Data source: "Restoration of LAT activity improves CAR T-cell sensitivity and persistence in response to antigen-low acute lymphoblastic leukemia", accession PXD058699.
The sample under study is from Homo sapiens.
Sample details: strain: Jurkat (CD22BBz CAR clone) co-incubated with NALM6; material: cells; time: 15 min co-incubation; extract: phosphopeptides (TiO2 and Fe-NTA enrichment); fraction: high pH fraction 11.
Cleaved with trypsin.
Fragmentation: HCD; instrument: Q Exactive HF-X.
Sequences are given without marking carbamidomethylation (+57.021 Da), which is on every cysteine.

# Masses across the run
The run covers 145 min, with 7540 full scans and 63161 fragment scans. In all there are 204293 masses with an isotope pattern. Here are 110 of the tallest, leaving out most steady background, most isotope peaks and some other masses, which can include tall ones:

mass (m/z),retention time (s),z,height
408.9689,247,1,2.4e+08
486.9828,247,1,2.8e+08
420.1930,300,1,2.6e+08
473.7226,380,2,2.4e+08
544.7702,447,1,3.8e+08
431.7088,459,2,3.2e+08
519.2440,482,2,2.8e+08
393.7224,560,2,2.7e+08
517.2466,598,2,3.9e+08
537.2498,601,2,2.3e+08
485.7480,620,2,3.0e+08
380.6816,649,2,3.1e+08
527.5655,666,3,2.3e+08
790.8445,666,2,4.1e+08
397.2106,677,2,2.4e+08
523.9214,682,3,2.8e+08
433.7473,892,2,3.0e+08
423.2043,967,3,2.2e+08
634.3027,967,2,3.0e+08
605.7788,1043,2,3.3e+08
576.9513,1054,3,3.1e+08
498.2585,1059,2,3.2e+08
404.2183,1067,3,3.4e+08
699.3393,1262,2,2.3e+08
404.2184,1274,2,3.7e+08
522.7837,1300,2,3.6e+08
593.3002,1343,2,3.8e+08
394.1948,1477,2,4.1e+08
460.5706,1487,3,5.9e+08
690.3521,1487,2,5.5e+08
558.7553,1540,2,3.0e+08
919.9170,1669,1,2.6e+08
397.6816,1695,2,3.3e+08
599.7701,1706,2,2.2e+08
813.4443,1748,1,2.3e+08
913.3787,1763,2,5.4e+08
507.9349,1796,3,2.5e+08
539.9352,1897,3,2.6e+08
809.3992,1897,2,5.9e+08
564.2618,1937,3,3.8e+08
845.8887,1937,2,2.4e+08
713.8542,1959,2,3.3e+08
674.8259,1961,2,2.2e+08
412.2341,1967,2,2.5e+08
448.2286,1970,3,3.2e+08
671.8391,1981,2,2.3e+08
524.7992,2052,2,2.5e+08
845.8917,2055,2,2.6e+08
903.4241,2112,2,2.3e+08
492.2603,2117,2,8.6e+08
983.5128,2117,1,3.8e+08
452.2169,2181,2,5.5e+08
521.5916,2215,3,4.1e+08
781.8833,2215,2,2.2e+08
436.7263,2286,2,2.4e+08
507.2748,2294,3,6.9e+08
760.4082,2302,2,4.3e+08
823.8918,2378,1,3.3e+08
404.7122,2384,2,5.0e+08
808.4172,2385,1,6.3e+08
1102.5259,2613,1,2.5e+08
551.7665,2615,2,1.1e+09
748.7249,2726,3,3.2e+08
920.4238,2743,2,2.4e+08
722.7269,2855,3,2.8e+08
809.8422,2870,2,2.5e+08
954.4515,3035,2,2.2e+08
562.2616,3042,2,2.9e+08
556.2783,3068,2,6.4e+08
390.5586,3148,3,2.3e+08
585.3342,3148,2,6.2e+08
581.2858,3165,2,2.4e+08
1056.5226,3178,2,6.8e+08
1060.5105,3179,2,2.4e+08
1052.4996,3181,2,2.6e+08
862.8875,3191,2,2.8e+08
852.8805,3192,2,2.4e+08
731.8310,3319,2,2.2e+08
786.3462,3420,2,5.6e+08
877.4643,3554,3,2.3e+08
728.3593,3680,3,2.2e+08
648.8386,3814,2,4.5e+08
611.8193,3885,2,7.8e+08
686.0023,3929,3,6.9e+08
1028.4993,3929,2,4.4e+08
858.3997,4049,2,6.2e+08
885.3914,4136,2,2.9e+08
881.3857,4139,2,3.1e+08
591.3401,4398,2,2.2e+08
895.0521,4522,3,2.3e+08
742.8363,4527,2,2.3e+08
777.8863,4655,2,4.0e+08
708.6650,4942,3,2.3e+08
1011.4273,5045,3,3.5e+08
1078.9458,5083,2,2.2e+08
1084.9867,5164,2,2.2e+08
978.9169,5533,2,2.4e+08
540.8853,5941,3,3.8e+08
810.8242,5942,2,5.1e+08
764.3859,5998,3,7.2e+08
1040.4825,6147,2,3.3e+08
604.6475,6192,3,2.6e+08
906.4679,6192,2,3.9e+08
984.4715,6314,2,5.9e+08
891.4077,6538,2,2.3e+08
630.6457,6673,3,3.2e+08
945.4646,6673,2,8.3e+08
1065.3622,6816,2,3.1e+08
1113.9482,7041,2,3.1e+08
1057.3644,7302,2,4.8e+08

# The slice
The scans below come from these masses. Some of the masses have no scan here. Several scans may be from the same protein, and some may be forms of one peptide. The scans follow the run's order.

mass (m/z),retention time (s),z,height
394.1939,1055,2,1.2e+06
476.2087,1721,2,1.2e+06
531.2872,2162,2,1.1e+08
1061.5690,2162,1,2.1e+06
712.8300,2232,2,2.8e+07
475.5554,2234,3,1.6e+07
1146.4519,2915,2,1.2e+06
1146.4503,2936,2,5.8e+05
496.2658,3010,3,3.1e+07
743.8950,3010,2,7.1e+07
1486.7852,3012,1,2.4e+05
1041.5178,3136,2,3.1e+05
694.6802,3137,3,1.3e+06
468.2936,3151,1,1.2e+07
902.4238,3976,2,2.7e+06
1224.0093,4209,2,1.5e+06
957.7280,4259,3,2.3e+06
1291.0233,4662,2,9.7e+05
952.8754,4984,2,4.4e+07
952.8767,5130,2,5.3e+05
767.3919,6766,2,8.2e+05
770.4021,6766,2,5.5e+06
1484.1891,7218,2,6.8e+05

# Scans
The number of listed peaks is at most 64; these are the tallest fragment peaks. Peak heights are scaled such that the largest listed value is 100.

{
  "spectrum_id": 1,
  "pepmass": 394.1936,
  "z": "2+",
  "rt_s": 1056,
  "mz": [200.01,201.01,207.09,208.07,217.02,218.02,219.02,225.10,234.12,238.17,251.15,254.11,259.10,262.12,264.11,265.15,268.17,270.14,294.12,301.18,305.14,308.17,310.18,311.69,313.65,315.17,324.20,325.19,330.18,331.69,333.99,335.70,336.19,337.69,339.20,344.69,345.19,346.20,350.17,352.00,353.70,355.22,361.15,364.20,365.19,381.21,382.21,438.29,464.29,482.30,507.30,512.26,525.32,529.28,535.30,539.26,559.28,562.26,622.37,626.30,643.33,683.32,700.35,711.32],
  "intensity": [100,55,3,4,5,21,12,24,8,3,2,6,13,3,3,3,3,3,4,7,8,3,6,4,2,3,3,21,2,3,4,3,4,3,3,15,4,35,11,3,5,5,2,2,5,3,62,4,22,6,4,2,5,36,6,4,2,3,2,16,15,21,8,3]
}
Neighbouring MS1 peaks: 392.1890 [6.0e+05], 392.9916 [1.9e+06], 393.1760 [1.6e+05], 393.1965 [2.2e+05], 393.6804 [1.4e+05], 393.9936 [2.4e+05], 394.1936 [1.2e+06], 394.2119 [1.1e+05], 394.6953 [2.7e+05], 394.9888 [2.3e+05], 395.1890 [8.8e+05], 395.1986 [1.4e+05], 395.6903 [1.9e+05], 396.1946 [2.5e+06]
Candidate: SGNFGGSR[Label:13C(6)]
Est. probability: 0.99
Other contenders: none found
Fragment annotation: 251.15 (y2-NH3) | 259.10 (b3) | 262.12 (internal FGG) | 265.15 (y5 2+) | 268.17 (y2) | 308.17 (y3-NH3) | 313.65 (y6-NH3 2+) | 325.19 (y3) | 364.20 (y4-H2O) | 365.19 (y4-NH3) | 382.21 (y4) | 512.26 (y5-NH3) | 529.28 (y5) | 626.30 (y6-NH3) | 643.33 (y6) | 683.32 (y7-NH3) | 700.35 (y7)

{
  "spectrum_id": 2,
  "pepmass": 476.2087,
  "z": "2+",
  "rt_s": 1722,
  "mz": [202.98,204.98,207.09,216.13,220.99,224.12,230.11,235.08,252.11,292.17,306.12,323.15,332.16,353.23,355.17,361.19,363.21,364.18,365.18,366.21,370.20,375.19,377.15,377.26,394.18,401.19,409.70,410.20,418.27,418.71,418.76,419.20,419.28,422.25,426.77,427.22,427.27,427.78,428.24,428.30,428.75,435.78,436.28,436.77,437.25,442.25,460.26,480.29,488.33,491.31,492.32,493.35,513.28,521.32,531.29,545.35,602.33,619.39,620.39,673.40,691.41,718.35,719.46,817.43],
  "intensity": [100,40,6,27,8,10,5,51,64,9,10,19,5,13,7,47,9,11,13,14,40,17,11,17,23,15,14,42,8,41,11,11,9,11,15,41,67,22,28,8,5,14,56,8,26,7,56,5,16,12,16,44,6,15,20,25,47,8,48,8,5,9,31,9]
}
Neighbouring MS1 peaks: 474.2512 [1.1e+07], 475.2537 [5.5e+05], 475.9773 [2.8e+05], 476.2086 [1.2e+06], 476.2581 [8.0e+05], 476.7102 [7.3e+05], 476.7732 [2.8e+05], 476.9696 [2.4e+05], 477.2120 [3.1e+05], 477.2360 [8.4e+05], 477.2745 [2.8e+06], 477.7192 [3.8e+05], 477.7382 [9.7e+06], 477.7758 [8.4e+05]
Candidate: NHAAPFS[Phospho]K
Est. probability: 0.99
Other contenders: none found
Fragment annotation: 216.13 (y2-H3PO4) | 224.12 (a2) | 235.08 (b2-NH3) | 252.11 (b2) | 306.12 (b3-NH3) | 323.15 (b3) | 363.21 (y3-H3PO4) | 370.20 (y7-H3PO4 2+) | 377.15 (b4-NH3) | 394.18 (b4) | 427.22 (parent-H3PO4 2+) | 460.26 (y4-H3PO4) | 531.29 (y5-H3PO4) | 602.33 (y6-H3PO4)

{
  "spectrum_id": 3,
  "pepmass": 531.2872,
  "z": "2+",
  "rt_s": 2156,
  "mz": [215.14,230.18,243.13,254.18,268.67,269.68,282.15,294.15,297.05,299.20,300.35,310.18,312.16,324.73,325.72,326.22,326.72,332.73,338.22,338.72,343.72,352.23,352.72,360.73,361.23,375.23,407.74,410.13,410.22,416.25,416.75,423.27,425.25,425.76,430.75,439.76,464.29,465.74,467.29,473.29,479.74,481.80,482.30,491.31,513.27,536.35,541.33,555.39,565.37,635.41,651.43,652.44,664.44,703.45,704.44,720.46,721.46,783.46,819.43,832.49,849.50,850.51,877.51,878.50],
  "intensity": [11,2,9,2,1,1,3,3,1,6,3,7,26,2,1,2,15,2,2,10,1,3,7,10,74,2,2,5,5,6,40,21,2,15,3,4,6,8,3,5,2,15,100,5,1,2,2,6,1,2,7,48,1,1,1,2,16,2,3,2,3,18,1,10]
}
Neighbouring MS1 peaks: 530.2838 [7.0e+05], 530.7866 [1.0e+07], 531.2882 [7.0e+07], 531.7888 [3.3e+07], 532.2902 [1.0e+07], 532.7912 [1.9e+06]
Candidate: IES[Phospho]PK[Label:2H(4)]LER[Label:13C(6)]
Est. probability: 0.99
Other contenders: none found
Fragment annotation: 215.14 (a2) | 230.18 (internal PK[Label:2H(4)]) | 243.13 (b2) | 269.68 (y4-NH3 2+) | 310.18 (y2) | 312.16 (b3-H3PO4) | 326.72 (y5 2+) | 361.23 (y6-H3PO4 2+) | 410.13 (b3) | 410.22 (y6 2+) | 423.27 (y3) | 425.76 (y7-H3PO4 2+) | 465.74 (y7-H2O 2+) | 482.30 (parent-H3PO4 2+) | 541.33 (b5-H3PO4) | 555.39 (y4) | 635.41 (y5-NH3) | 652.44 (y5) | 721.46 (y6-H3PO4) | 783.46 (b7-H3PO4) | 819.43 (y6) | 850.51 (y7-H3PO4)

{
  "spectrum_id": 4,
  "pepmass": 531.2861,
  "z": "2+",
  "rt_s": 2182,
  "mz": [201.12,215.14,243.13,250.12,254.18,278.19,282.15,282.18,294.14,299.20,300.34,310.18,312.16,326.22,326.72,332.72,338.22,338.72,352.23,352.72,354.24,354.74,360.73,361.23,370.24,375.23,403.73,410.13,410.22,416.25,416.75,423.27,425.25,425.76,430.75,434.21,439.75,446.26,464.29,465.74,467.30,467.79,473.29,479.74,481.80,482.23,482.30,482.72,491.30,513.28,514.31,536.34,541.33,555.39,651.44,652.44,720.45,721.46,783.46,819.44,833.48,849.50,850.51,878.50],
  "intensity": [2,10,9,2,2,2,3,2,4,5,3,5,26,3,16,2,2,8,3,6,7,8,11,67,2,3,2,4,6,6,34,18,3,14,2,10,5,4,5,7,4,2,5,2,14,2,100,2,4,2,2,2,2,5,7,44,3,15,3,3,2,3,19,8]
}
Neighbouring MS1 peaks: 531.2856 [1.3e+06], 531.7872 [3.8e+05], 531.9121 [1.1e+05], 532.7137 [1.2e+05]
Same precursor as scan 3 and at about the same time. The peaks in common include scan 3's b3, y2, y3, y4, y5, y5 2+, y6 and y6 2+.
Candidate: IES[Phospho]PK[Label:2H(4)]LER[Label:13C(6)]
Est. probability: 0.99
Other contenders: none found
Fragment annotation: 215.14 (a2) | 243.13 (b2) | 278.19 (y4 2+) | 310.18 (y2) | 312.16 (b3-H3PO4) | 326.72 (y5 2+) | 361.23 (y6-H3PO4 2+) | 410.13 (b3) | 410.22 (y6 2+) | 423.27 (y3) | 425.76 (y7-H3PO4 2+) | 465.74 (y7-H2O 2+) | 482.30 (parent-H3PO4 2+) | 541.33 (b5-H3PO4) | 555.39 (y4) | 652.44 (y5) | 721.46 (y6-H3PO4) | 783.46 (b7-H3PO4) | 819.44 (y6) | 850.51 (y7-H3PO4)

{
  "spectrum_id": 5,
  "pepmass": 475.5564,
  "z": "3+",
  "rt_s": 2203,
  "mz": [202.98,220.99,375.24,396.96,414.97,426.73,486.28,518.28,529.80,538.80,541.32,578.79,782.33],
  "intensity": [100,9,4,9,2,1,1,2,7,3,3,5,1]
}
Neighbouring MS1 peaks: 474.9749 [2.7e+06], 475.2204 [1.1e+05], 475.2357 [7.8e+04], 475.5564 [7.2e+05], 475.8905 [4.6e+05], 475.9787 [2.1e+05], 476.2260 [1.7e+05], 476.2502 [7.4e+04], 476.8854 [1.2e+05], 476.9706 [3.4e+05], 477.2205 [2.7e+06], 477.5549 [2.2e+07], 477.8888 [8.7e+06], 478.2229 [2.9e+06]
Candidate: GLS[Phospho]GQR[Label:13C(6)]TPS[Phospho]PPR[Label:13C(6)]
Est. probability: 0.40
Other contenders: GLSGQR[Label:13C(6)]T[Phospho]PS[Phospho]PPR[Label:13C(6)] (0.30); GLS[Phospho]GQR[Label:13C(6)]T[Phospho]PSPPR[Label:13C(6)] (0.15)
Fragment annotation under the best match: 375.24 (y3) | 541.32 (y5-H3PO4) | 578.79 (y10-H3PO4 2+)

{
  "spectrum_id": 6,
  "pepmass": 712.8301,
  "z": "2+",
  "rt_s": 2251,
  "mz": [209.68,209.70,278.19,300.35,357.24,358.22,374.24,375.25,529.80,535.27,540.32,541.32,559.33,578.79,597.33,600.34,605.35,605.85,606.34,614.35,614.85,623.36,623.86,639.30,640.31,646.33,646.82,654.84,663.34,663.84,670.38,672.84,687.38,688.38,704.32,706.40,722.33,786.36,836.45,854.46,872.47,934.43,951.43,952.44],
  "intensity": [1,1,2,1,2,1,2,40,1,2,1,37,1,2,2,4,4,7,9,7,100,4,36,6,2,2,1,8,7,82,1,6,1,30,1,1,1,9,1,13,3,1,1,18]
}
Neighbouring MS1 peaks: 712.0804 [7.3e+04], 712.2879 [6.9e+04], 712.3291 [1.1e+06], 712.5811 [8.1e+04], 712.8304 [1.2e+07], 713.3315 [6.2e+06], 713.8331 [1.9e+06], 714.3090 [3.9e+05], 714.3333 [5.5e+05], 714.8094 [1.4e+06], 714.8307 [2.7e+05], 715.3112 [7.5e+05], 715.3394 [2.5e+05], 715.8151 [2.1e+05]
Candidate: GLSGQR[Label:13C(6)]T[Phospho]PS[Phospho]PPR[Label:13C(6)]
Est. probability: 0.99
Other contenders: none found
Fragment annotation: 278.19 (y2) | 357.24 (y3-H2O) | 358.22 (y3-NH3) | 375.25 (y3) | 535.27 (y9-H3PO4 2+) | 541.32 (y5-H3PO4) | 578.79 (y10-H3PO4 2+) | 605.35 (b6) | 639.30 (y5) | 663.84 (parent-H3PO4 2+) | 688.38 (b7-H3PO4) | 704.32 (parent-NH3 2+) | 722.33 (y6-H3PO4) | 786.36 (b7) | 952.44 (b9-H3PO4)

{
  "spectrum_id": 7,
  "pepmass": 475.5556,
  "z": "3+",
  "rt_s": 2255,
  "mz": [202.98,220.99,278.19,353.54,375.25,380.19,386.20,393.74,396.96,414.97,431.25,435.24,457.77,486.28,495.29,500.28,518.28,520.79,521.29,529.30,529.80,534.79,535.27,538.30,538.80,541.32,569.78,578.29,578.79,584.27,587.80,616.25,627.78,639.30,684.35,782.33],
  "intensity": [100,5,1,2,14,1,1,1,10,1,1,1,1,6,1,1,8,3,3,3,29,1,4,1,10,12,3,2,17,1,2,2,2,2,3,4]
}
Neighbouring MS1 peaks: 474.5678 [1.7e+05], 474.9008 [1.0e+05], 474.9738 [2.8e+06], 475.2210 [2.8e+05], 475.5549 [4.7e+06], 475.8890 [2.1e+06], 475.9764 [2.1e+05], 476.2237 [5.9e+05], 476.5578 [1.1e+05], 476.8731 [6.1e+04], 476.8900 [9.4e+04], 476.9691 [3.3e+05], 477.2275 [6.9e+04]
Same neutral mass as scan 6, at another charge and at about the same time. Recurring here: that scan's y2, y3 and y5.
Candidate: GLSGQR[Label:13C(6)]T[Phospho]PS[Phospho]PPR[Label:13C(6)]
Est. probability: 0.55
Other contenders: GLS[Phospho]GQR[Label:13C(6)]TPS[Phospho]PPR[Label:13C(6)] (0.35)
Fragment annotation under the best match: 278.19 (y2) | 375.25 (y3) | 435.24 (internal SGQR[Label:13C(6)]) | 535.27 (y9-H3PO4 2+) | 541.32 (y5-H3PO4) | 578.79 (y10-H3PO4 2+) | 627.78 (y10 2+) | 639.30 (y5)

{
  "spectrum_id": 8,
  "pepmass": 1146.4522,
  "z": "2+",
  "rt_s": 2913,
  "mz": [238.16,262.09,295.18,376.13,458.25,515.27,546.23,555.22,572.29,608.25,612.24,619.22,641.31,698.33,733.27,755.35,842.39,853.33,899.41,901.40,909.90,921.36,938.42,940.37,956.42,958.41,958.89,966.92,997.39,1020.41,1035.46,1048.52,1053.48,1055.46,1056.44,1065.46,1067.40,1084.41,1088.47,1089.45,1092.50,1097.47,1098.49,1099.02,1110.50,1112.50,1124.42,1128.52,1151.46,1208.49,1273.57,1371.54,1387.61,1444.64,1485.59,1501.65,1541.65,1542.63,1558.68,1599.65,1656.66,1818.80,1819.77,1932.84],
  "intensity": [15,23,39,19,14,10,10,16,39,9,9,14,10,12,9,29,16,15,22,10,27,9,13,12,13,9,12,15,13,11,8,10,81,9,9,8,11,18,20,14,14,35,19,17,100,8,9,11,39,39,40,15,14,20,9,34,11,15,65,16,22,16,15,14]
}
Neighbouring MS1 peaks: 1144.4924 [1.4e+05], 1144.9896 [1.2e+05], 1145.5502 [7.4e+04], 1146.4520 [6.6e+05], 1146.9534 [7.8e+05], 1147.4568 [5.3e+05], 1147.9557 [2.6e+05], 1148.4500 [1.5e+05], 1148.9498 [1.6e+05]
Candidate: NM[Oxidation]GGPYGGGNYGPGGSGGS[Phospho]GGYGGR[Label:13C(6)]
Est. probability: 0.99
Other contenders: none found
Fragment annotation: 238.16 (y2) | 262.09 (b2) | 295.18 (y3) | 376.13 (b4) | 458.25 (y4) | 515.27 (y5) | 546.23 (internal PYGGGN) | 572.29 (y6) | 619.22 (b6-NH3) | 641.31 (y7-H3PO4) | 698.33 (y8-H3PO4) | 733.27 (b8-NH3) | 755.35 (y9-H3PO4) | 842.39 (y10-H3PO4) | 853.33 (y9) | 899.41 (y11-H3PO4) | 909.90 (y21-H3PO4 2+) | 921.36 (b10) | 938.42 (y22-H3PO4 2+) | 940.37 (y10) | 956.42 (y12-H3PO4) | 958.89 (y21 2+) | 966.92 (y23-H3PO4 2+) | 997.39 (y11) | 1053.48 (y13-H3PO4) | 1067.40 (b11-NH3) | 1084.41 (b11) | 1097.47 (parent-H3PO4 2+) | 1110.50 (y14-H3PO4) | 1124.42 (b12-NH3) | 1151.46 (y13) | 1208.49 (y14) | 1273.57 (y15-H3PO4) | 1371.54 (y15) | 1387.61 (y16-H3PO4) | 1444.64 (y17-H3PO4) | 1485.59 (y16) | 1501.65 (y18-H3PO4) | 1542.63 (y17) | 1558.68 (y19-H3PO4) | 1599.65 (y18) | 1656.66 (y19) | 1818.80 (y21-H3PO4) | 1932.84 (y23-H3PO4)

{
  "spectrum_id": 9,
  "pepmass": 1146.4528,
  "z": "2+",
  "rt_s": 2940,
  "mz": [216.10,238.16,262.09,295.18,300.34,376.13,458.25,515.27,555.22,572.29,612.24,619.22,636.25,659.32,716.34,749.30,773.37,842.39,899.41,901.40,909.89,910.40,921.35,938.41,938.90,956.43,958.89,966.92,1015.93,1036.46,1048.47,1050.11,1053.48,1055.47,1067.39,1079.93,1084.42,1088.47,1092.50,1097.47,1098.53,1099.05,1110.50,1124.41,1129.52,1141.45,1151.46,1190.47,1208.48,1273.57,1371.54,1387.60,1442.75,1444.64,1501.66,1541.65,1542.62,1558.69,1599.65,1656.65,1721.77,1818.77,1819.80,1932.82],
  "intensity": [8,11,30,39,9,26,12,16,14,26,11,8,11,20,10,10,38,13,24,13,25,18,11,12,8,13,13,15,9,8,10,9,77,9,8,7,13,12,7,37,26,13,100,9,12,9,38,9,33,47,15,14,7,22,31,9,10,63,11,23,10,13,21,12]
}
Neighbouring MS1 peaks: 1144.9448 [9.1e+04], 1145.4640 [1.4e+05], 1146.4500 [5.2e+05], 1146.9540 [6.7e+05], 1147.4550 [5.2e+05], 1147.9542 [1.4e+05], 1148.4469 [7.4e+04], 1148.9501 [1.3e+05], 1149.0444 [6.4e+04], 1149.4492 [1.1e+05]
Same precursor as scan 8 and at about the same time. A modification may sit on another residue here, which would move the fragments between the two sites. Shared peaks include that scan's y6, y13, y14, y15, y17, y18, y19 and y21 2+.
Candidate: NM[Oxidation]GGPYGGGNYGPGGS[Phospho]GGSGGYGGR[Label:13C(6)]
Est. probability: 0.99
Other contenders: none found
Fragment annotation: 238.16 (y2) | 262.09 (b2) | 295.18 (y3) | 376.13 (b4) | 458.25 (y4) | 515.27 (y5) | 572.29 (y6) | 619.22 (b6-NH3) | 636.25 (b6) | 659.32 (y7) | 716.34 (y8) | 773.37 (y9) | 842.39 (y10-H3PO4) | 899.41 (y11-H3PO4) | 909.89 (y21-H3PO4 2+) | 921.35 (b10) | 938.41 (y22-H3PO4 2+) | 956.43 (y12-H3PO4) | 958.89 (y21 2+) | 966.92 (y23-H3PO4 2+) | 1053.48 (y13-H3PO4) | 1067.39 (b11-NH3) | 1084.42 (b11) | 1097.47 (parent-H3PO4 2+) | 1110.50 (y14-H3PO4) | 1124.41 (b12-NH3) | 1141.45 (b12) | 1151.46 (y13) | 1190.47 (y14-H2O) | 1208.48 (y14) | 1273.57 (y15-H3PO4) | 1371.54 (y15) | 1387.60 (y16-H3PO4) | 1444.64 (y17-H3PO4) | 1501.66 (y18-H3PO4) | 1542.62 (y17) | 1558.69 (y19-H3PO4) | 1599.65 (y18) | 1656.65 (y19) | 1721.77 (y20-H3PO4) | 1818.77 (y21-H3PO4) | 1932.82 (y23-H3PO4)

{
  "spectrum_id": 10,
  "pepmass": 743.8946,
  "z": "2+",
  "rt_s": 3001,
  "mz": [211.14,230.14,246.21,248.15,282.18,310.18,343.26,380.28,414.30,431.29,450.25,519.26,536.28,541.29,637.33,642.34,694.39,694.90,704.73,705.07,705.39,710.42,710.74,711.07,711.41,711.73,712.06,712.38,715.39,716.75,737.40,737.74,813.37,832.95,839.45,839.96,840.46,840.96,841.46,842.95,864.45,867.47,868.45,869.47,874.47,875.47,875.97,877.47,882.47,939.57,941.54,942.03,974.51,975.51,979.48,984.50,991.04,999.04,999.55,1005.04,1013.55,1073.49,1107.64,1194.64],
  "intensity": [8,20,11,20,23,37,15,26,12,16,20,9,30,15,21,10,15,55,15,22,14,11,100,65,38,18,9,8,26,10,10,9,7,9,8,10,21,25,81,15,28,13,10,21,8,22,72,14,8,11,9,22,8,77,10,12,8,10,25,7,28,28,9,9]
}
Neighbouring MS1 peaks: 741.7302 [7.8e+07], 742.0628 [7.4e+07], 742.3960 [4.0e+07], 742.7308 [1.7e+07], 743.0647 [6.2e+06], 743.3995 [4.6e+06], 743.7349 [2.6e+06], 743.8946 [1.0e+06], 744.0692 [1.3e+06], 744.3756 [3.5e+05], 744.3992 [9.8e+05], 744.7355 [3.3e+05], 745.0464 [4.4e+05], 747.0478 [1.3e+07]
Candidate: APLK[Label:2H(4)]PYPVS[Phospho]PSDK[Label:2H(4)]
Est. probability: 0.55
Other contenders: none found
Fragment annotation: 248.15 (y2-H2O) | 282.18 (b3) | 343.26 (internal PLK[Label:2H(4)]) | 414.30 (b4) | 450.25 (y4) | 519.26 (b9 2+) | 694.90 (parent-H3PO4 2+) | 715.39 (y7-H3PO4) | 813.37 (y7) | 939.57 (b9-H3PO4) | 975.51 (y9-H3PO4) | 1073.49 (y9) | 1107.64 (y10-H3PO4)

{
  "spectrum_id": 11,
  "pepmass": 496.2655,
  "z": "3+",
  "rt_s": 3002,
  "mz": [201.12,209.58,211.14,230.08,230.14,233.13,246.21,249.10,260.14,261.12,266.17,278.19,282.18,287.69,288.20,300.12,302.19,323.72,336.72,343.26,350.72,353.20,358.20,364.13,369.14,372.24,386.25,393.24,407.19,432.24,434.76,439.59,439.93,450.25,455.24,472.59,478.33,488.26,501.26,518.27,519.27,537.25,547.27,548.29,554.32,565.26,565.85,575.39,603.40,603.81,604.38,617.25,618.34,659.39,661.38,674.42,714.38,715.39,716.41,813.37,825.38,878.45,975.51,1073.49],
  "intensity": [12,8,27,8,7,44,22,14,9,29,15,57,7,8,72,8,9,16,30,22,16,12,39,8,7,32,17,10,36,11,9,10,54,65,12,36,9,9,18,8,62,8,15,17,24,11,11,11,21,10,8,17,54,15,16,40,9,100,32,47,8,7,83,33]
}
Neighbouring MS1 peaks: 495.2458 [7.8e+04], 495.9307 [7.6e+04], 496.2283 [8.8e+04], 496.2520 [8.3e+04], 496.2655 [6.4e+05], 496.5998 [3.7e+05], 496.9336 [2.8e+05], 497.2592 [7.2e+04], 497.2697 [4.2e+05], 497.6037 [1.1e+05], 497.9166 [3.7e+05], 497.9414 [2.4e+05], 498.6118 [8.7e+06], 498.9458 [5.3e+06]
Candidate: APLK[Label:2H(4)]PYPVS[Phospho]PSDK[Label:2H(4)]
Est. probability: 0.95
Other contenders: none found
Fragment annotation: 211.14 (internal PL) | 233.13 (internal PY-CO) | 246.21 (internal LK[Label:2H(4)]) | 260.14 (y5-H3PO4 2+) | 261.12 (internal PY) | 266.17 (y2) | 282.18 (b3) | 300.12 (internal PSD) | 343.26 (internal PLK[Label:2H(4)]) | 353.20 (y3) | 358.20 (y7-H3PO4 2+) | 364.13 (internal PVS[Phospho]) | 393.24 (internal K[Label:2H(4)]PY) | 407.19 (y7 2+) | 432.24 (y4-H2O) | 450.25 (y4) | 472.59 (y12 3+) | 488.26 (y9-H3PO4 2+) | 519.27 (b9 2+) | 554.32 (y10-H3PO4 2+) | 617.25 (y5) | 618.34 (y6-H3PO4) | 659.39 (y12-H3PO4 2+) | 674.42 (b6) | 715.39 (y7-H3PO4) | 813.37 (y7) | 878.45 (y8-H3PO4) | 975.51 (y9-H3PO4) | 1073.49 (y9)

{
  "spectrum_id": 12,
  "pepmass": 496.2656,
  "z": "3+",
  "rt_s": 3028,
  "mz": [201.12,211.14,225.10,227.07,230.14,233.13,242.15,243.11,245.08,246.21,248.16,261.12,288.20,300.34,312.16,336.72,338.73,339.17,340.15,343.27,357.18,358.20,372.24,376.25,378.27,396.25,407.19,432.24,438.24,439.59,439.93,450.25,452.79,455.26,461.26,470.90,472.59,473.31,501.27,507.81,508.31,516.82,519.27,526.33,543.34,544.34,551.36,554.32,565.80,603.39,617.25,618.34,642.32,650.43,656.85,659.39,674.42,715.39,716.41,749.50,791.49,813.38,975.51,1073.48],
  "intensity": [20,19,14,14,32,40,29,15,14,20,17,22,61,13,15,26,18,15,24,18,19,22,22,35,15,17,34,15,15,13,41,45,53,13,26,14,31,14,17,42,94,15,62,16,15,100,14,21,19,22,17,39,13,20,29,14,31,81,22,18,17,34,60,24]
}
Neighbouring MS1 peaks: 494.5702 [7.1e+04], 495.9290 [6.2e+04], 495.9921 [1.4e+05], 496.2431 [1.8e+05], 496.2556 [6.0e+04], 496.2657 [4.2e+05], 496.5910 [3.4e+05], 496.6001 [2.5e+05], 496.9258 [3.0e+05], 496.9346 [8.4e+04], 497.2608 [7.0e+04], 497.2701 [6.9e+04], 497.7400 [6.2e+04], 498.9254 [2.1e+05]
The same precursor as scan 11 and at about the same time. Shared peaks include scan 11's b6, b9 2+, y4, y5, y7, y7 2+, y9 and y12 3+.
Candidate: APLK[Label:2H(4)]PYPVS[Phospho]PSDK[Label:2H(4)]
Est. probability: 0.75
Other contenders: APLK[Label:2H(4)]PYPVSPS[Phospho]DK[Label:2H(4)] (0.20)
Fragment annotation under the best match: 248.16 (y2-H2O) | 343.27 (internal PLK[Label:2H(4)]) | 358.20 (y7-H3PO4 2+) | 407.19 (y7 2+) | 432.24 (y4-H2O) | 450.25 (y4) | 472.59 (y12 3+) | 519.27 (b9 2+) | 554.32 (y10-H3PO4 2+) | 617.25 (y5) | 618.34 (y6-H3PO4) | 659.39 (y12-H3PO4 2+) | 674.42 (b6) | 715.39 (y7-H3PO4) | 813.38 (y7) | 975.51 (y9-H3PO4) | 1073.48 (y9)

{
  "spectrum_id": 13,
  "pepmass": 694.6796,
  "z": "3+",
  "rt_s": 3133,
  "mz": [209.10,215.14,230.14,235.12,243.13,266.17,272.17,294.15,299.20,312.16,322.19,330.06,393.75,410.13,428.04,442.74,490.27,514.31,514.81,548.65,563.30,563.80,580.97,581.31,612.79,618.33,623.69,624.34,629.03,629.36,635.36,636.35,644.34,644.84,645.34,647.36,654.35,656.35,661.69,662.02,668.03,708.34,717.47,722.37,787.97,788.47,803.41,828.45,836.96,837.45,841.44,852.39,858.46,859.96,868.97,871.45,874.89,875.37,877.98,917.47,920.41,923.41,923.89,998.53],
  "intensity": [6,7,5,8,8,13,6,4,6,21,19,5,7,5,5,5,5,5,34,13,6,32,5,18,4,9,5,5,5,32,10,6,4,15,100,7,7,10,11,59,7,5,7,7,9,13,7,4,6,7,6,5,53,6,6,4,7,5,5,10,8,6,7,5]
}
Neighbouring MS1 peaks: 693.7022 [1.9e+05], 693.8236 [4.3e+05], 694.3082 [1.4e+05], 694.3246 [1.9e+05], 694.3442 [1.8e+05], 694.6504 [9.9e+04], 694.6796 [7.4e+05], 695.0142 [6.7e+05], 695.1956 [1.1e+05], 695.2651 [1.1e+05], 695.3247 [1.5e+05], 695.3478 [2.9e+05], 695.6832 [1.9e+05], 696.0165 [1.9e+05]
Relative to scan 3, this peptide measures about 1020.46 Da heavier. Recurring here: that scan's b2 and b3. Shifted by that mass, divided by the ion's charge: that scan's y5 2+ to 836.96 (y14 2+ here).
Candidate: IES[Phospho]PK[Label:2H(4)]LER[Label:13C(6)]T[Phospho]PNGPNIDK[Label:2H(4)]
Est. probability: 0.99
Other contenders: none found
Fragment annotation: 215.14 (a2) | 243.13 (b2) | 266.17 (y2) | 312.16 (b3-H3PO4) | 410.13 (b3) | 563.80 (b9-H3PO4 2+) | 612.79 (b9 2+) | 629.36 (y6-H2O) | 647.36 (y6) | 662.02 (parent-H3PO4 3+) | 722.37 (y12 2+) | 787.97 (y14-H3PO4 2+) | 788.47 (y14-H3PO4 2+ isotope) | 803.41 (b14-H3PO4 2+) | 828.45 (y14-NH3 2+) | 836.96 (y14 2+) | 841.44 (y8-NH3) | 852.39 (b14 2+) | 858.46 (y8) | 859.96 (b15-H3PO4 2+) | 917.47 (b16-H3PO4 2+)

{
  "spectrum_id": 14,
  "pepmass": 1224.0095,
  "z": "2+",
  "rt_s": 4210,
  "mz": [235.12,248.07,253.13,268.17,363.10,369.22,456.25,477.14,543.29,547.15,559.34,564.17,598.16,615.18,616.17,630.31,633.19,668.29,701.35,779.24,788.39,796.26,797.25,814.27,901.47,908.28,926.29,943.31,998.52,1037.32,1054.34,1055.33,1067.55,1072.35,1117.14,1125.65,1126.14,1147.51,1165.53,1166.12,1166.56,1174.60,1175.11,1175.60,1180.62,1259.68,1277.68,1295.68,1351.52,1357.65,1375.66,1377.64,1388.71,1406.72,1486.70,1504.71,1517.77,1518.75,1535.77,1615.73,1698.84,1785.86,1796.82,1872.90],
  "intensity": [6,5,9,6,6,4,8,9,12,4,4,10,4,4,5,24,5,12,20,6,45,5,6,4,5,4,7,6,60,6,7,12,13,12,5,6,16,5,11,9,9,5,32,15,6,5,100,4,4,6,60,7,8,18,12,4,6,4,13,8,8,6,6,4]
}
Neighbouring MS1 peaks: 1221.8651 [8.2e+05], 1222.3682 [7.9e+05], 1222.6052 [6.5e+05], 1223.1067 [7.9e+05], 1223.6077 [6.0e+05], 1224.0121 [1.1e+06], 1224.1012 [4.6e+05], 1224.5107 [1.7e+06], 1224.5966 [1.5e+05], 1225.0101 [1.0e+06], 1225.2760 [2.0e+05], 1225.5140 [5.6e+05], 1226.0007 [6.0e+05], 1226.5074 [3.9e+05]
Candidate: CSDNSSYEEPLS[Phospho]PISASSSTSR[Label:13C(6)]
Est. probability: 0.99
Other contenders: none found
Fragment annotation: 248.07 (b2) | 268.17 (y2) | 363.10 (b3) | 369.22 (y3) | 456.25 (y4) | 477.14 (b4) | 543.29 (y5) | 547.15 (b5-NH3) | 564.17 (b5) | 630.31 (y6) | 633.19 (b6-H2O) | 701.35 (y7) | 788.39 (y8) | 796.26 (b7-H2O) | 797.25 (b7-NH3) | 814.27 (b7) | 901.47 (y9) | 926.29 (b8-NH3) | 943.31 (b8) | 998.52 (y10) | 1054.34 (b9-H2O) | 1055.33 (b9-NH3) | 1067.55 (y11-H3PO4) | 1072.35 (b9) | 1147.51 (y11-H2O) | 1165.53 (y11) | 1180.62 (y12-H3PO4) | 1277.68 (y13-H3PO4) | 1351.52 (b12-H3PO4) | 1357.65 (y13-H2O) | 1375.66 (y13) | 1406.72 (y14-H3PO4) | 1486.70 (y14-H2O) | 1504.71 (y14) | 1535.77 (y15-H3PO4) | 1615.73 (y15-H2O) | 1698.84 (y16-H3PO4) | 1785.86 (y17-H3PO4) | 1796.82 (y16) | 1872.90 (y18-H3PO4)

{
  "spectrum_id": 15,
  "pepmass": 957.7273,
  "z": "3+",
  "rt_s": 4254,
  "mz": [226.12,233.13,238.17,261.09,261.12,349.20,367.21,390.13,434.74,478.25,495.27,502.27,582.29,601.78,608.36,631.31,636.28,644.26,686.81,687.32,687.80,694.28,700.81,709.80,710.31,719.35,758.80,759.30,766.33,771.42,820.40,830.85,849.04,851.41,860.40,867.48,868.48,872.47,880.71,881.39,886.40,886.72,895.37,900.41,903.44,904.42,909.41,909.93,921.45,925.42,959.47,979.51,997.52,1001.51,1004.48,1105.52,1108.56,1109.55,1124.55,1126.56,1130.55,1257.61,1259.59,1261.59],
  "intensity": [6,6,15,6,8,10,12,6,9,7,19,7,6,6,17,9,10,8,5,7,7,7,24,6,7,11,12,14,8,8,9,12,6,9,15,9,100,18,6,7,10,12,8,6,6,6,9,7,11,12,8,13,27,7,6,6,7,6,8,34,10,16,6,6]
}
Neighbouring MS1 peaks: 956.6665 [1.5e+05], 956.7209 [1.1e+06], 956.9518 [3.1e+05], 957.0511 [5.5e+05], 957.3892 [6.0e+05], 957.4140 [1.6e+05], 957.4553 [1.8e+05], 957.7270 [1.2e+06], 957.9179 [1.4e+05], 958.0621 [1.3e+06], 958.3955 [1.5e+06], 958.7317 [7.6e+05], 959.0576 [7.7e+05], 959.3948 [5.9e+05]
Candidate: LPQQDHTTT[Phospho]TDS[Phospho]EMEEPYLQESK[Label:2H(4)]
Est. probability: 0.45
Other contenders: LPQQDHTTTT[Phospho]DS[Phospho]EMEEPYLQESK[Label:2H(4)] (0.30); LPQQDHTTT[Phospho]T[Phospho]DSEMEEPYLQESK[Label:2H(4)] (0.10); LPQQDHTT[Phospho]TTDS[Phospho]EMEEPYLQESK[Label:2H(4)] (0.05)
Fragment annotation under the best match: 226.12 (internal PQ) | 233.13 (internal PY-CO) | 238.17 (y2) | 261.09 (internal EM) | 261.12 (internal PY) | 349.20 (y3-H2O) | 367.21 (y3) | 390.13 (internal EME) | 434.74 (y7 2+) | 478.25 (y4-NH3) | 495.27 (y4) | 582.29 (b5) | 608.36 (y5) | 631.31 (internal PYLQE) | 694.28 (b12-H3PO4 2+) | 719.35 (b6) | 758.80 (b13-H3PO4 2+) | 759.30 (b13-H3PO4 2+ isotope) | 771.42 (y6) | 820.40 (b7) | 868.48 (y7) | 903.44 (b8-H2O) | 904.42 (b8-NH3) | 921.45 (b8) | 979.51 (y8-H2O) | 997.52 (y8) | 1004.48 (b9-H3PO4) | 1105.52 (b10-H3PO4) | 1108.56 (y9-H2O) | 1126.56 (y9) | 1257.61 (y10)

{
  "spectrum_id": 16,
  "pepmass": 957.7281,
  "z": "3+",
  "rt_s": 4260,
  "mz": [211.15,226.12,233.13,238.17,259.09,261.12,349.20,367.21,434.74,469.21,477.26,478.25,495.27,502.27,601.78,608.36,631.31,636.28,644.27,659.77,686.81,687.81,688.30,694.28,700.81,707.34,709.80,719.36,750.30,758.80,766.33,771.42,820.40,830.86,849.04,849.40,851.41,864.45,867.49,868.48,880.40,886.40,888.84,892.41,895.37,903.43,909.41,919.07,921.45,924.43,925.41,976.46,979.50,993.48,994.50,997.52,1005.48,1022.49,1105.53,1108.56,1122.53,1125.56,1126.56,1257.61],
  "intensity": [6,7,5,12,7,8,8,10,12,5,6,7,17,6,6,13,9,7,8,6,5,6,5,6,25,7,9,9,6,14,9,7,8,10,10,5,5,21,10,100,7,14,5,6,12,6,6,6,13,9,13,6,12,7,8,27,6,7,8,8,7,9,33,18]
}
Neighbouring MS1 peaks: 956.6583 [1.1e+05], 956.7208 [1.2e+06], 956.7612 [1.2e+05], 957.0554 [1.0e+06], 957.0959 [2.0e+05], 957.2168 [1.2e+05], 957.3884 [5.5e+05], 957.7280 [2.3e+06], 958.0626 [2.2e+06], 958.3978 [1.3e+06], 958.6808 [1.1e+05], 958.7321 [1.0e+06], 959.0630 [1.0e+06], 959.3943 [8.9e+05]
Candidate: LPQQDHTTTT[Phospho]DS[Phospho]EMEEPYLQESK[Label:2H(4)]
Est. probability: 0.75
Other contenders: LPQQDHTTT[Phospho]TDS[Phospho]EMEEPYLQESK[Label:2H(4)] (0.15)
Fragment annotation under the best match: 211.15 (b2) | 226.12 (internal PQ) | 233.13 (internal PY-CO) | 238.17 (y2) | 259.09 (internal EE) | 261.12 (internal PY) | 349.20 (y3-H2O) | 367.21 (y3) | 434.74 (y7 2+) | 469.21 (internal PQQD) | 477.26 (y4-H2O) | 478.25 (y4-NH3) | 495.27 (y4) | 502.27 (internal PYLQ) | 608.36 (y5) | 631.31 (internal PYLQE) | 659.77 (b11 2+) | 694.28 (b12-H3PO4 2+) | 719.36 (b6) | 758.80 (b13-H3PO4 2+) | 771.42 (y6) | 820.40 (b7) | 868.48 (y7) | 888.84 (b15-H3PO4 2+) | 903.43 (b8-H2O) | 921.45 (b8) | 979.50 (y8-H2O) | 994.50 (a9) | 997.52 (y8) | 1005.48 (b9-NH3) | 1022.49 (b9) | 1105.53 (b10-H3PO4) | 1108.56 (y9-H2O) | 1126.56 (y9) | 1257.61 (y10)

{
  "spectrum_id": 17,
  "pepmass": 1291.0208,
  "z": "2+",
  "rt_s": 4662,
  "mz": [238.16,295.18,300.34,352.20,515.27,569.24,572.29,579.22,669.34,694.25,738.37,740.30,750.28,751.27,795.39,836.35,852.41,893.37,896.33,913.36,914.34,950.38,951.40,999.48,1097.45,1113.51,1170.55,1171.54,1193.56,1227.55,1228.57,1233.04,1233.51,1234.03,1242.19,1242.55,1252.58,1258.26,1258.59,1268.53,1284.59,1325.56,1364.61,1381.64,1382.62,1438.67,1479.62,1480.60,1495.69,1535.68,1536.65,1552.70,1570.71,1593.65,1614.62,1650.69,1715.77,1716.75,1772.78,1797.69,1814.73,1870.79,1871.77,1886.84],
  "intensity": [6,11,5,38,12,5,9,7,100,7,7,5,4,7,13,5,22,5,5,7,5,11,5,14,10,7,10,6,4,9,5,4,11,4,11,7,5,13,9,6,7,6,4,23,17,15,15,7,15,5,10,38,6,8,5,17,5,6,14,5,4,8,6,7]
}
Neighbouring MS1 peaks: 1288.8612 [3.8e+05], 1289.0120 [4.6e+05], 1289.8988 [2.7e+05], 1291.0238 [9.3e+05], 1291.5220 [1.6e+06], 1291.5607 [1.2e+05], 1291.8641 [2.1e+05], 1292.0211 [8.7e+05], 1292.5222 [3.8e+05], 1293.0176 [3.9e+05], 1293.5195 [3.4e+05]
Candidate: GFGDGYNGYGGGPGGGNFGGS[Phospho]PGYGGGR[Label:13C(6)]
Est. probability: 0.99
Other contenders: none found
Fragment annotation: 238.16 (y2) | 295.18 (y3) | 352.20 (y4) | 515.27 (y5) | 572.29 (y6) | 579.22 (b6-H2O) | 669.34 (y7) | 694.25 (b7-NH3) | 738.37 (y8-H3PO4) | 740.30 (y16 2+) | 750.28 (b8-H2O) | 751.27 (b8-NH3) | 795.39 (y9-H3PO4) | 836.35 (y8) | 852.41 (y10-H3PO4) | 893.37 (y9) | 913.36 (b9-H2O) | 914.34 (b9-NH3) | 950.38 (y10) | 999.48 (y11-H3PO4) | 1097.45 (y11) | 1113.51 (y12-H3PO4) | 1170.55 (y13-H3PO4) | 1227.55 (y14-H3PO4) | 1268.53 (y13) | 1284.59 (y15-H3PO4) | 1325.56 (y14) | 1381.64 (y16-H3PO4) | 1438.67 (y17-H3PO4) | 1479.62 (y16) | 1495.69 (y18-H3PO4) | 1536.65 (y17) | 1552.70 (y19-H3PO4) | 1593.65 (y18) | 1614.62 (b18-NH3) | 1650.69 (y19) | 1715.77 (y20-H3PO4) | 1772.78 (y21-H3PO4) | 1814.73 (b21-H3PO4) | 1870.79 (y21) | 1886.84 (y22-H3PO4)

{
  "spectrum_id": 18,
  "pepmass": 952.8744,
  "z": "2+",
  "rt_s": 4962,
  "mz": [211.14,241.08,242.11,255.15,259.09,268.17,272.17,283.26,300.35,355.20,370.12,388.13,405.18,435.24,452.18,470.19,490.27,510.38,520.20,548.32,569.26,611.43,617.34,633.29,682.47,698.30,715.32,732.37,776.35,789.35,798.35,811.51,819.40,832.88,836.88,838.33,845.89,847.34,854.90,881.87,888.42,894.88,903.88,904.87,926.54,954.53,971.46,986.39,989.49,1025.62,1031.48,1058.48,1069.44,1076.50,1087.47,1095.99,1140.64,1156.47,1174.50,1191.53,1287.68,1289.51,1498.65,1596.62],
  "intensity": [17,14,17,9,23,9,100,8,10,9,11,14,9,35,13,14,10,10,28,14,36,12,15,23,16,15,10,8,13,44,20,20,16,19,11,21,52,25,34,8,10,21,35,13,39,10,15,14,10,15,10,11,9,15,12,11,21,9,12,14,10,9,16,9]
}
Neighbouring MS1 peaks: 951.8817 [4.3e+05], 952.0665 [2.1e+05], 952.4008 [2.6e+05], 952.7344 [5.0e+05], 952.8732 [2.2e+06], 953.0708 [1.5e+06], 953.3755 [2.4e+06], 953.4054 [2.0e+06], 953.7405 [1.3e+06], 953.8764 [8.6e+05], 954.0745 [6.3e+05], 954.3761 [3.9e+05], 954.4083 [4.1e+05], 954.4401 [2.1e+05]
Candidate: LPGSYDSTS[Phospho]SDS[Phospho]LYPR
Est. probability: 0.80
Other contenders: LPGSYDS[Phospho]TSSDS[Phospho]LYPR (0.10)
Fragment annotation under the best match: 211.14 (b2) | 242.11 (internal PGS) | 255.15 (y2-NH3) | 268.17 (b3) | 272.17 (y2) | 355.20 (b4) | 405.18 (internal PGSY) | 435.24 (y3) | 520.20 (internal PGSYD) | 548.32 (y4) | 617.34 (y5-H3PO4) | 633.29 (b6) | 698.30 (y5-NH3) | 715.32 (y5) | 732.37 (y6-H3PO4) | 819.40 (y7-H3PO4) | 847.34 (y15-H3PO4 2+) | 903.88 (parent-H3PO4 2+) | 986.39 (y8-H3PO4) | 1174.50 (y10-H3PO4) | 1289.51 (y11-H3PO4) | 1596.62 (y14-H3PO4)

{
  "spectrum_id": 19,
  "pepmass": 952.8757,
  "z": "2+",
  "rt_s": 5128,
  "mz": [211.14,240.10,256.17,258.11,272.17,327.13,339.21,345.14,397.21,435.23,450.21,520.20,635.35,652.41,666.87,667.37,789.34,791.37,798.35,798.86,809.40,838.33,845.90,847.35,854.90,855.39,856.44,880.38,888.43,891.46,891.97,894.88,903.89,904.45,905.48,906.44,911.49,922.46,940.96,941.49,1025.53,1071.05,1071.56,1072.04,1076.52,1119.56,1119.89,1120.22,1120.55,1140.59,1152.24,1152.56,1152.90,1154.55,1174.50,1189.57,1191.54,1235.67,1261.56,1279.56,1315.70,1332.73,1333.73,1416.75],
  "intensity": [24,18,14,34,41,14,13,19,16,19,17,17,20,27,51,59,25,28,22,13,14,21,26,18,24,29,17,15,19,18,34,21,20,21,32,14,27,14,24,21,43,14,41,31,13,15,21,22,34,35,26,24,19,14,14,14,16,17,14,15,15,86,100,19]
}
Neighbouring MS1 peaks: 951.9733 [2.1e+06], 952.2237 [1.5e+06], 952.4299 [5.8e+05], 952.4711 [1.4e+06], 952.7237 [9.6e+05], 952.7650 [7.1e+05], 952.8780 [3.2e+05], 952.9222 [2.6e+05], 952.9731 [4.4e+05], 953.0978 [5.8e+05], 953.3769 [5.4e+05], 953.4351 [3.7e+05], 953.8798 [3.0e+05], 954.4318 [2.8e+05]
Candidate: LPGSYDS[Phospho]TS[Phospho]SDSLYPR
Est. probability: 0.25
Other contenders: LPGSYDS[Phospho]TSS[Phospho]DSLYPR (0.20); LPGS[Phospho]YDSTS[Phospho]SDSLYPR (0.10); LPGS[Phospho]YDSTSS[Phospho]DSLYPR (0.10)
Fragment annotation under the best match: 211.14 (b2) | 272.17 (y2) | 435.23 (y3) | 635.35 (y5) | 847.35 (y15-H3PO4 2+) | 903.89 (parent-H3PO4 2+) | 906.44 (y8-H3PO4) | 1174.50 (y10-H3PO4)

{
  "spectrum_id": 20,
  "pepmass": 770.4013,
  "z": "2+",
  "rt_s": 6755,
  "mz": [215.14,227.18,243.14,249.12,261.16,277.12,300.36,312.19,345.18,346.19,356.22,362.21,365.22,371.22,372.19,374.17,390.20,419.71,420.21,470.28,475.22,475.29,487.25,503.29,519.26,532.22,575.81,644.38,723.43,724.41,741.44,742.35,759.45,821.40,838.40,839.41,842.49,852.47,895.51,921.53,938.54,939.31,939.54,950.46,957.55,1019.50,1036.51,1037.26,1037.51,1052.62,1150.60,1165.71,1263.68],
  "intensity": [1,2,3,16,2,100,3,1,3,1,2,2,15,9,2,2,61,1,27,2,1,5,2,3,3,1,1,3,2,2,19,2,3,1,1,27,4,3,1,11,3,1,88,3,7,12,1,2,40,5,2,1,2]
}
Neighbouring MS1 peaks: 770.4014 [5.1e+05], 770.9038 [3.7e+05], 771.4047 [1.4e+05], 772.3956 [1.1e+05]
Candidate: FELLPTPPLS[Phospho]PSR[Label:13C(6)]
Est. probability: 0.99
Other contenders: none found
Fragment annotation: 215.14 (internal EL-CO) | 227.18 (internal LL) | 243.14 (internal EL) | 249.12 (a2) | 277.12 (b2) | 312.19 (internal LPT) | 356.22 (internal ELL) | 362.21 (a3) | 365.22 (y3) | 371.22 (y7-H3PO4 2+) | 372.19 (b3-H2O) | 390.20 (b3) | 420.21 (y7 2+) | 470.28 (y9-H3PO4 2+) | 503.29 (b4) | 519.26 (y9 2+) | 532.22 (y4) | 575.81 (y10 2+) | 644.38 (y6-H3PO4) | 741.44 (y7-H3PO4) | 821.40 (y7-H2O) | 839.41 (y7) | 842.49 (y8-H3PO4) | 939.54 (y9-H3PO4) | 1019.50 (y9-H2O) | 1037.51 (y9) | 1052.62 (y10-H3PO4) | 1150.60 (y10) | 1165.71 (y11-H3PO4) | 1263.68 (y11)

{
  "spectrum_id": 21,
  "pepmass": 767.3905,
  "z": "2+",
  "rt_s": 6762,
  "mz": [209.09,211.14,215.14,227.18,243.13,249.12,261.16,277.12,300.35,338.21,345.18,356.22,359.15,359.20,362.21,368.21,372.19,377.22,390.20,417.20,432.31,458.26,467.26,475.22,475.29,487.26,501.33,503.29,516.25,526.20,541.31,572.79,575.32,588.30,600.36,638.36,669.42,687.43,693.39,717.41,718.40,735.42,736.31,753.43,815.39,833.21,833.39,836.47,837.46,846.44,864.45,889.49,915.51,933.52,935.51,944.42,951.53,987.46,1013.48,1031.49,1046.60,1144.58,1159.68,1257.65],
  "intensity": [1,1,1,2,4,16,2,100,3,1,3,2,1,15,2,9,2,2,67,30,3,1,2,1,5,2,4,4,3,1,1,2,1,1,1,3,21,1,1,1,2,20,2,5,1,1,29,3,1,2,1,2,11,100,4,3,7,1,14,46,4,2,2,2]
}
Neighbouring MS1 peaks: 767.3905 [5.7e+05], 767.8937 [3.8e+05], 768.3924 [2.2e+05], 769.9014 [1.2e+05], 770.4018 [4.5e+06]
Relative to scan 20, this peptide measures about 6.02 Da lighter. Shared peaks include that scan's b2, b3 and b4. Shifted by that mass, divided by the ion's charge: scan 20's y3 to 359.20, y4 to 526.20, y7 to 833.39, y7 2+ to 417.20, y9 to 1031.49.
Candidate: FELLPTPPLS[Phospho]PSR
Est. probability: 0.99
Other contenders: none found
Fragment annotation: 211.14 (internal LP) | 215.14 (internal EL-CO) | 227.18 (internal LL) | 243.13 (internal EL) | 249.12 (a2) | 277.12 (b2) | 338.21 (internal ELL-H2O) | 356.22 (internal ELL) | 359.20 (y3) | 362.21 (a3) | 368.21 (y7-H3PO4 2+) | 372.19 (b3-H2O) | 390.20 (b3) | 417.20 (y7 2+) | 467.26 (y9-H3PO4 2+) | 475.29 (a4) | 503.29 (b4) | 516.25 (y9 2+) | 526.20 (y4) | 541.31 (y5-H3PO4) | 572.79 (y10 2+) | 638.36 (y6-H3PO4) | 718.40 (parent-H3PO4 2+) | 735.42 (y7-H3PO4) | 815.39 (y7-H2O) | 833.39 (y7) | 836.47 (y8-H3PO4) | 933.52 (y9-H3PO4) | 1013.48 (y9-H2O) | 1031.49 (y9) | 1046.60 (y10-H3PO4) | 1144.58 (y10) | 1159.68 (y11-H3PO4) | 1257.65 (y11)

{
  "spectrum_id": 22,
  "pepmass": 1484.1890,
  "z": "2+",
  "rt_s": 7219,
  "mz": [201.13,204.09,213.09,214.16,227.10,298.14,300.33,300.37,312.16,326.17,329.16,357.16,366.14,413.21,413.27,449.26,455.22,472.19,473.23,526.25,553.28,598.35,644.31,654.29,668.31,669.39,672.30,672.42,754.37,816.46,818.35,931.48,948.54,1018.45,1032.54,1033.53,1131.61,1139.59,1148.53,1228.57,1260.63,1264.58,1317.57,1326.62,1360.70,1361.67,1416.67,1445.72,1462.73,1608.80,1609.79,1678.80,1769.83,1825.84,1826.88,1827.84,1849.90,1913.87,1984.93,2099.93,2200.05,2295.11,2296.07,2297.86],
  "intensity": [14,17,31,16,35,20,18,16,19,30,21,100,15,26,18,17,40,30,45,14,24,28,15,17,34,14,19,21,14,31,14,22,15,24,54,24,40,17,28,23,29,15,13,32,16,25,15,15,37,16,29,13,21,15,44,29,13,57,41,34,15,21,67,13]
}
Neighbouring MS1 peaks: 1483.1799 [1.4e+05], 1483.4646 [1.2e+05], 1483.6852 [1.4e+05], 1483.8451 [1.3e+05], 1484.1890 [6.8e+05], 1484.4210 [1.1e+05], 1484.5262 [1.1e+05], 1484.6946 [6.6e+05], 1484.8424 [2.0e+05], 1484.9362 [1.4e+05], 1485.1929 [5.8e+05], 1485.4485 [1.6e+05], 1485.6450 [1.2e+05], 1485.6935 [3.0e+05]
Candidate: DSLPVCPVDASGCFTTEVTDFAGQYVK[Label:2H(4)]
Est. probability: 0.99
Other contenders: none found
Fragment annotation: 201.13 (internal SL) | 298.14 (b3-H2O) | 312.16 (internal PVD) | 357.16 (internal PVC) | 413.21 (b4) | 413.27 (y3) | 472.19 (internal CPVD) | 598.35 (y5) | 654.29 (b6-H2O) | 668.31 (internal PVCPVD) | 669.39 (y6) | 672.30 (b6) | 816.46 (y7) | 931.48 (y8) | 1032.54 (y9) | 1131.61 (y10) | 1148.53 (y21 2+) | 1228.57 (y22 2+) | 1260.63 (y11) | 1326.62 (y24 2+) | 1361.67 (y12) | 1445.72 (y13-NH3) | 1462.73 (y13) | 1609.79 (y14) | 1769.83 (y15) | 1826.88 (y16) | 1913.87 (y17) | 1984.93 (y18) | 2099.93 (y19) | 2296.07 (y21)

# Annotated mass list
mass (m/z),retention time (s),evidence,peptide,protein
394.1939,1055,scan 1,SGNFGGSR[Label:13C(6)],HNRNPA2B1
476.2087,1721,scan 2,NHAAPFS[Phospho]K,HSPH1 (or a close relative)
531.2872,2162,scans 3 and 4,IES[Phospho]PK[Label:2H(4)]LER[Label:13C(6)],HSPH1
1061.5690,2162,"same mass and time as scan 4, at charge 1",IES[Phospho]PK[Label:2H(4)]LER[Label:13C(6)],HSPH1
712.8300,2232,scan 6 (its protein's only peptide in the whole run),GLSGQR[Label:13C(6)]T[Phospho]PS[Phospho]PPR[Label:13C(6)],CROCC (rests on one peptide)
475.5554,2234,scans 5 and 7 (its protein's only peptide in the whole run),GLSGQR[Label:13C(6)]T[Phospho]PS[Phospho]PPR[Label:13C(6)] (site uncertain),CROCC (rests on one peptide)
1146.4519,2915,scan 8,NM[Oxidation]GGPYGGGNYGPGGSGGS[Phospho]GGYGGR[Label:13C(6)],HNRNPA2B1
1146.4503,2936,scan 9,NM[Oxidation]GGPYGGGNYGPGGS[Phospho]GGSGGYGGR[Label:13C(6)],HNRNPA2B1
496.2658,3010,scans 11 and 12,APLK[Label:2H(4)]PYPVS[Phospho]PSDK[Label:2H(4)],IARS1
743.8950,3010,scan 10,APLK[Label:2H(4)]PYPVS[Phospho]PSDK[Label:2H(4)] (uncertain),"IARS1, if the peptide is right"
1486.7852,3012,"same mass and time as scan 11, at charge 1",APLK[Label:2H(4)]PYPVS[Phospho]PSDK[Label:2H(4)],IARS1
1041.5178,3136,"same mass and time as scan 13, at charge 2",IES[Phospho]PK[Label:2H(4)]LER[Label:13C(6)]T[Phospho]PNGPNIDK[Label:2H(4)],HSPH1
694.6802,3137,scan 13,IES[Phospho]PK[Label:2H(4)]LER[Label:13C(6)]T[Phospho]PNGPNIDK[Label:2H(4)],HSPH1
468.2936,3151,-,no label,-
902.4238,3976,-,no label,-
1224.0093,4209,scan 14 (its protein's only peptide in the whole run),CSDNSSYEEPLS[Phospho]PISASSSTSR[Label:13C(6)],PHC2 (rests on one peptide)
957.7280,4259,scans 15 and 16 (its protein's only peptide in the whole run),LPQQDHTTTT[Phospho]DS[Phospho]EMEEPYLQESK[Label:2H(4)] (site uncertain),PHC2 (rests on one peptide)
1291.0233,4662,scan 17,GFGDGYNGYGGGPGGGNFGGS[Phospho]PGYGGGR[Label:13C(6)],HNRNPA2B1
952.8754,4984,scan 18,LPGSYDSTS[Phospho]SDS[Phospho]LYPR (site uncertain),LAT
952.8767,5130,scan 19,LPGSYDS[Phospho]TS[Phospho]SDSLYPR (only a guess),"LAT, if the peptide is right"
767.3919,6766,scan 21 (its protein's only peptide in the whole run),FELLPTPPLS[Phospho]PSR,MYC (or a close relative) (rests on one peptide)
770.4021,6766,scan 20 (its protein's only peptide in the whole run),FELLPTPPLS[Phospho]PSR[Label:13C(6)],MYC (or a close relative) (rests on one peptide)
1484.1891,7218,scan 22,DSLPVCPVDASGCFTTEVTDFAGQYVK[Label:2H(4)],IARS1

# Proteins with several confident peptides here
- Scans 1, 8, 9 and 17: 3 peptides of Heterogeneous nuclear ribonucleoproteins A2/B1 (HNRNPA2B1, P22626). These scans cover residues 239-266 and 318-350 of its 353 residues.
- Scans 2, 3, 4 and 13: 3 peptides of Heat shock protein 105 kDa (HSPH1, Q92598). These scans cover residues 423-430 and 807-823 of its 858 residues. 1 of the peptides could also come from a close relative.
- Scans 11, 12 and 22: 2 peptides of Isoleucine--tRNA ligase, cytoplasmic (IARS1, P41252). These scans cover residues 345-371 and 1039-1051 of its 1262 residues. Scan 10 may belong here too.
- Scans 14, 15 and 16: 2 peptides of Polyhomeotic-like protein 2 (PHC2, Q8IXK0). These scans cover residues 610-632 and 740-761 of its 858 residues.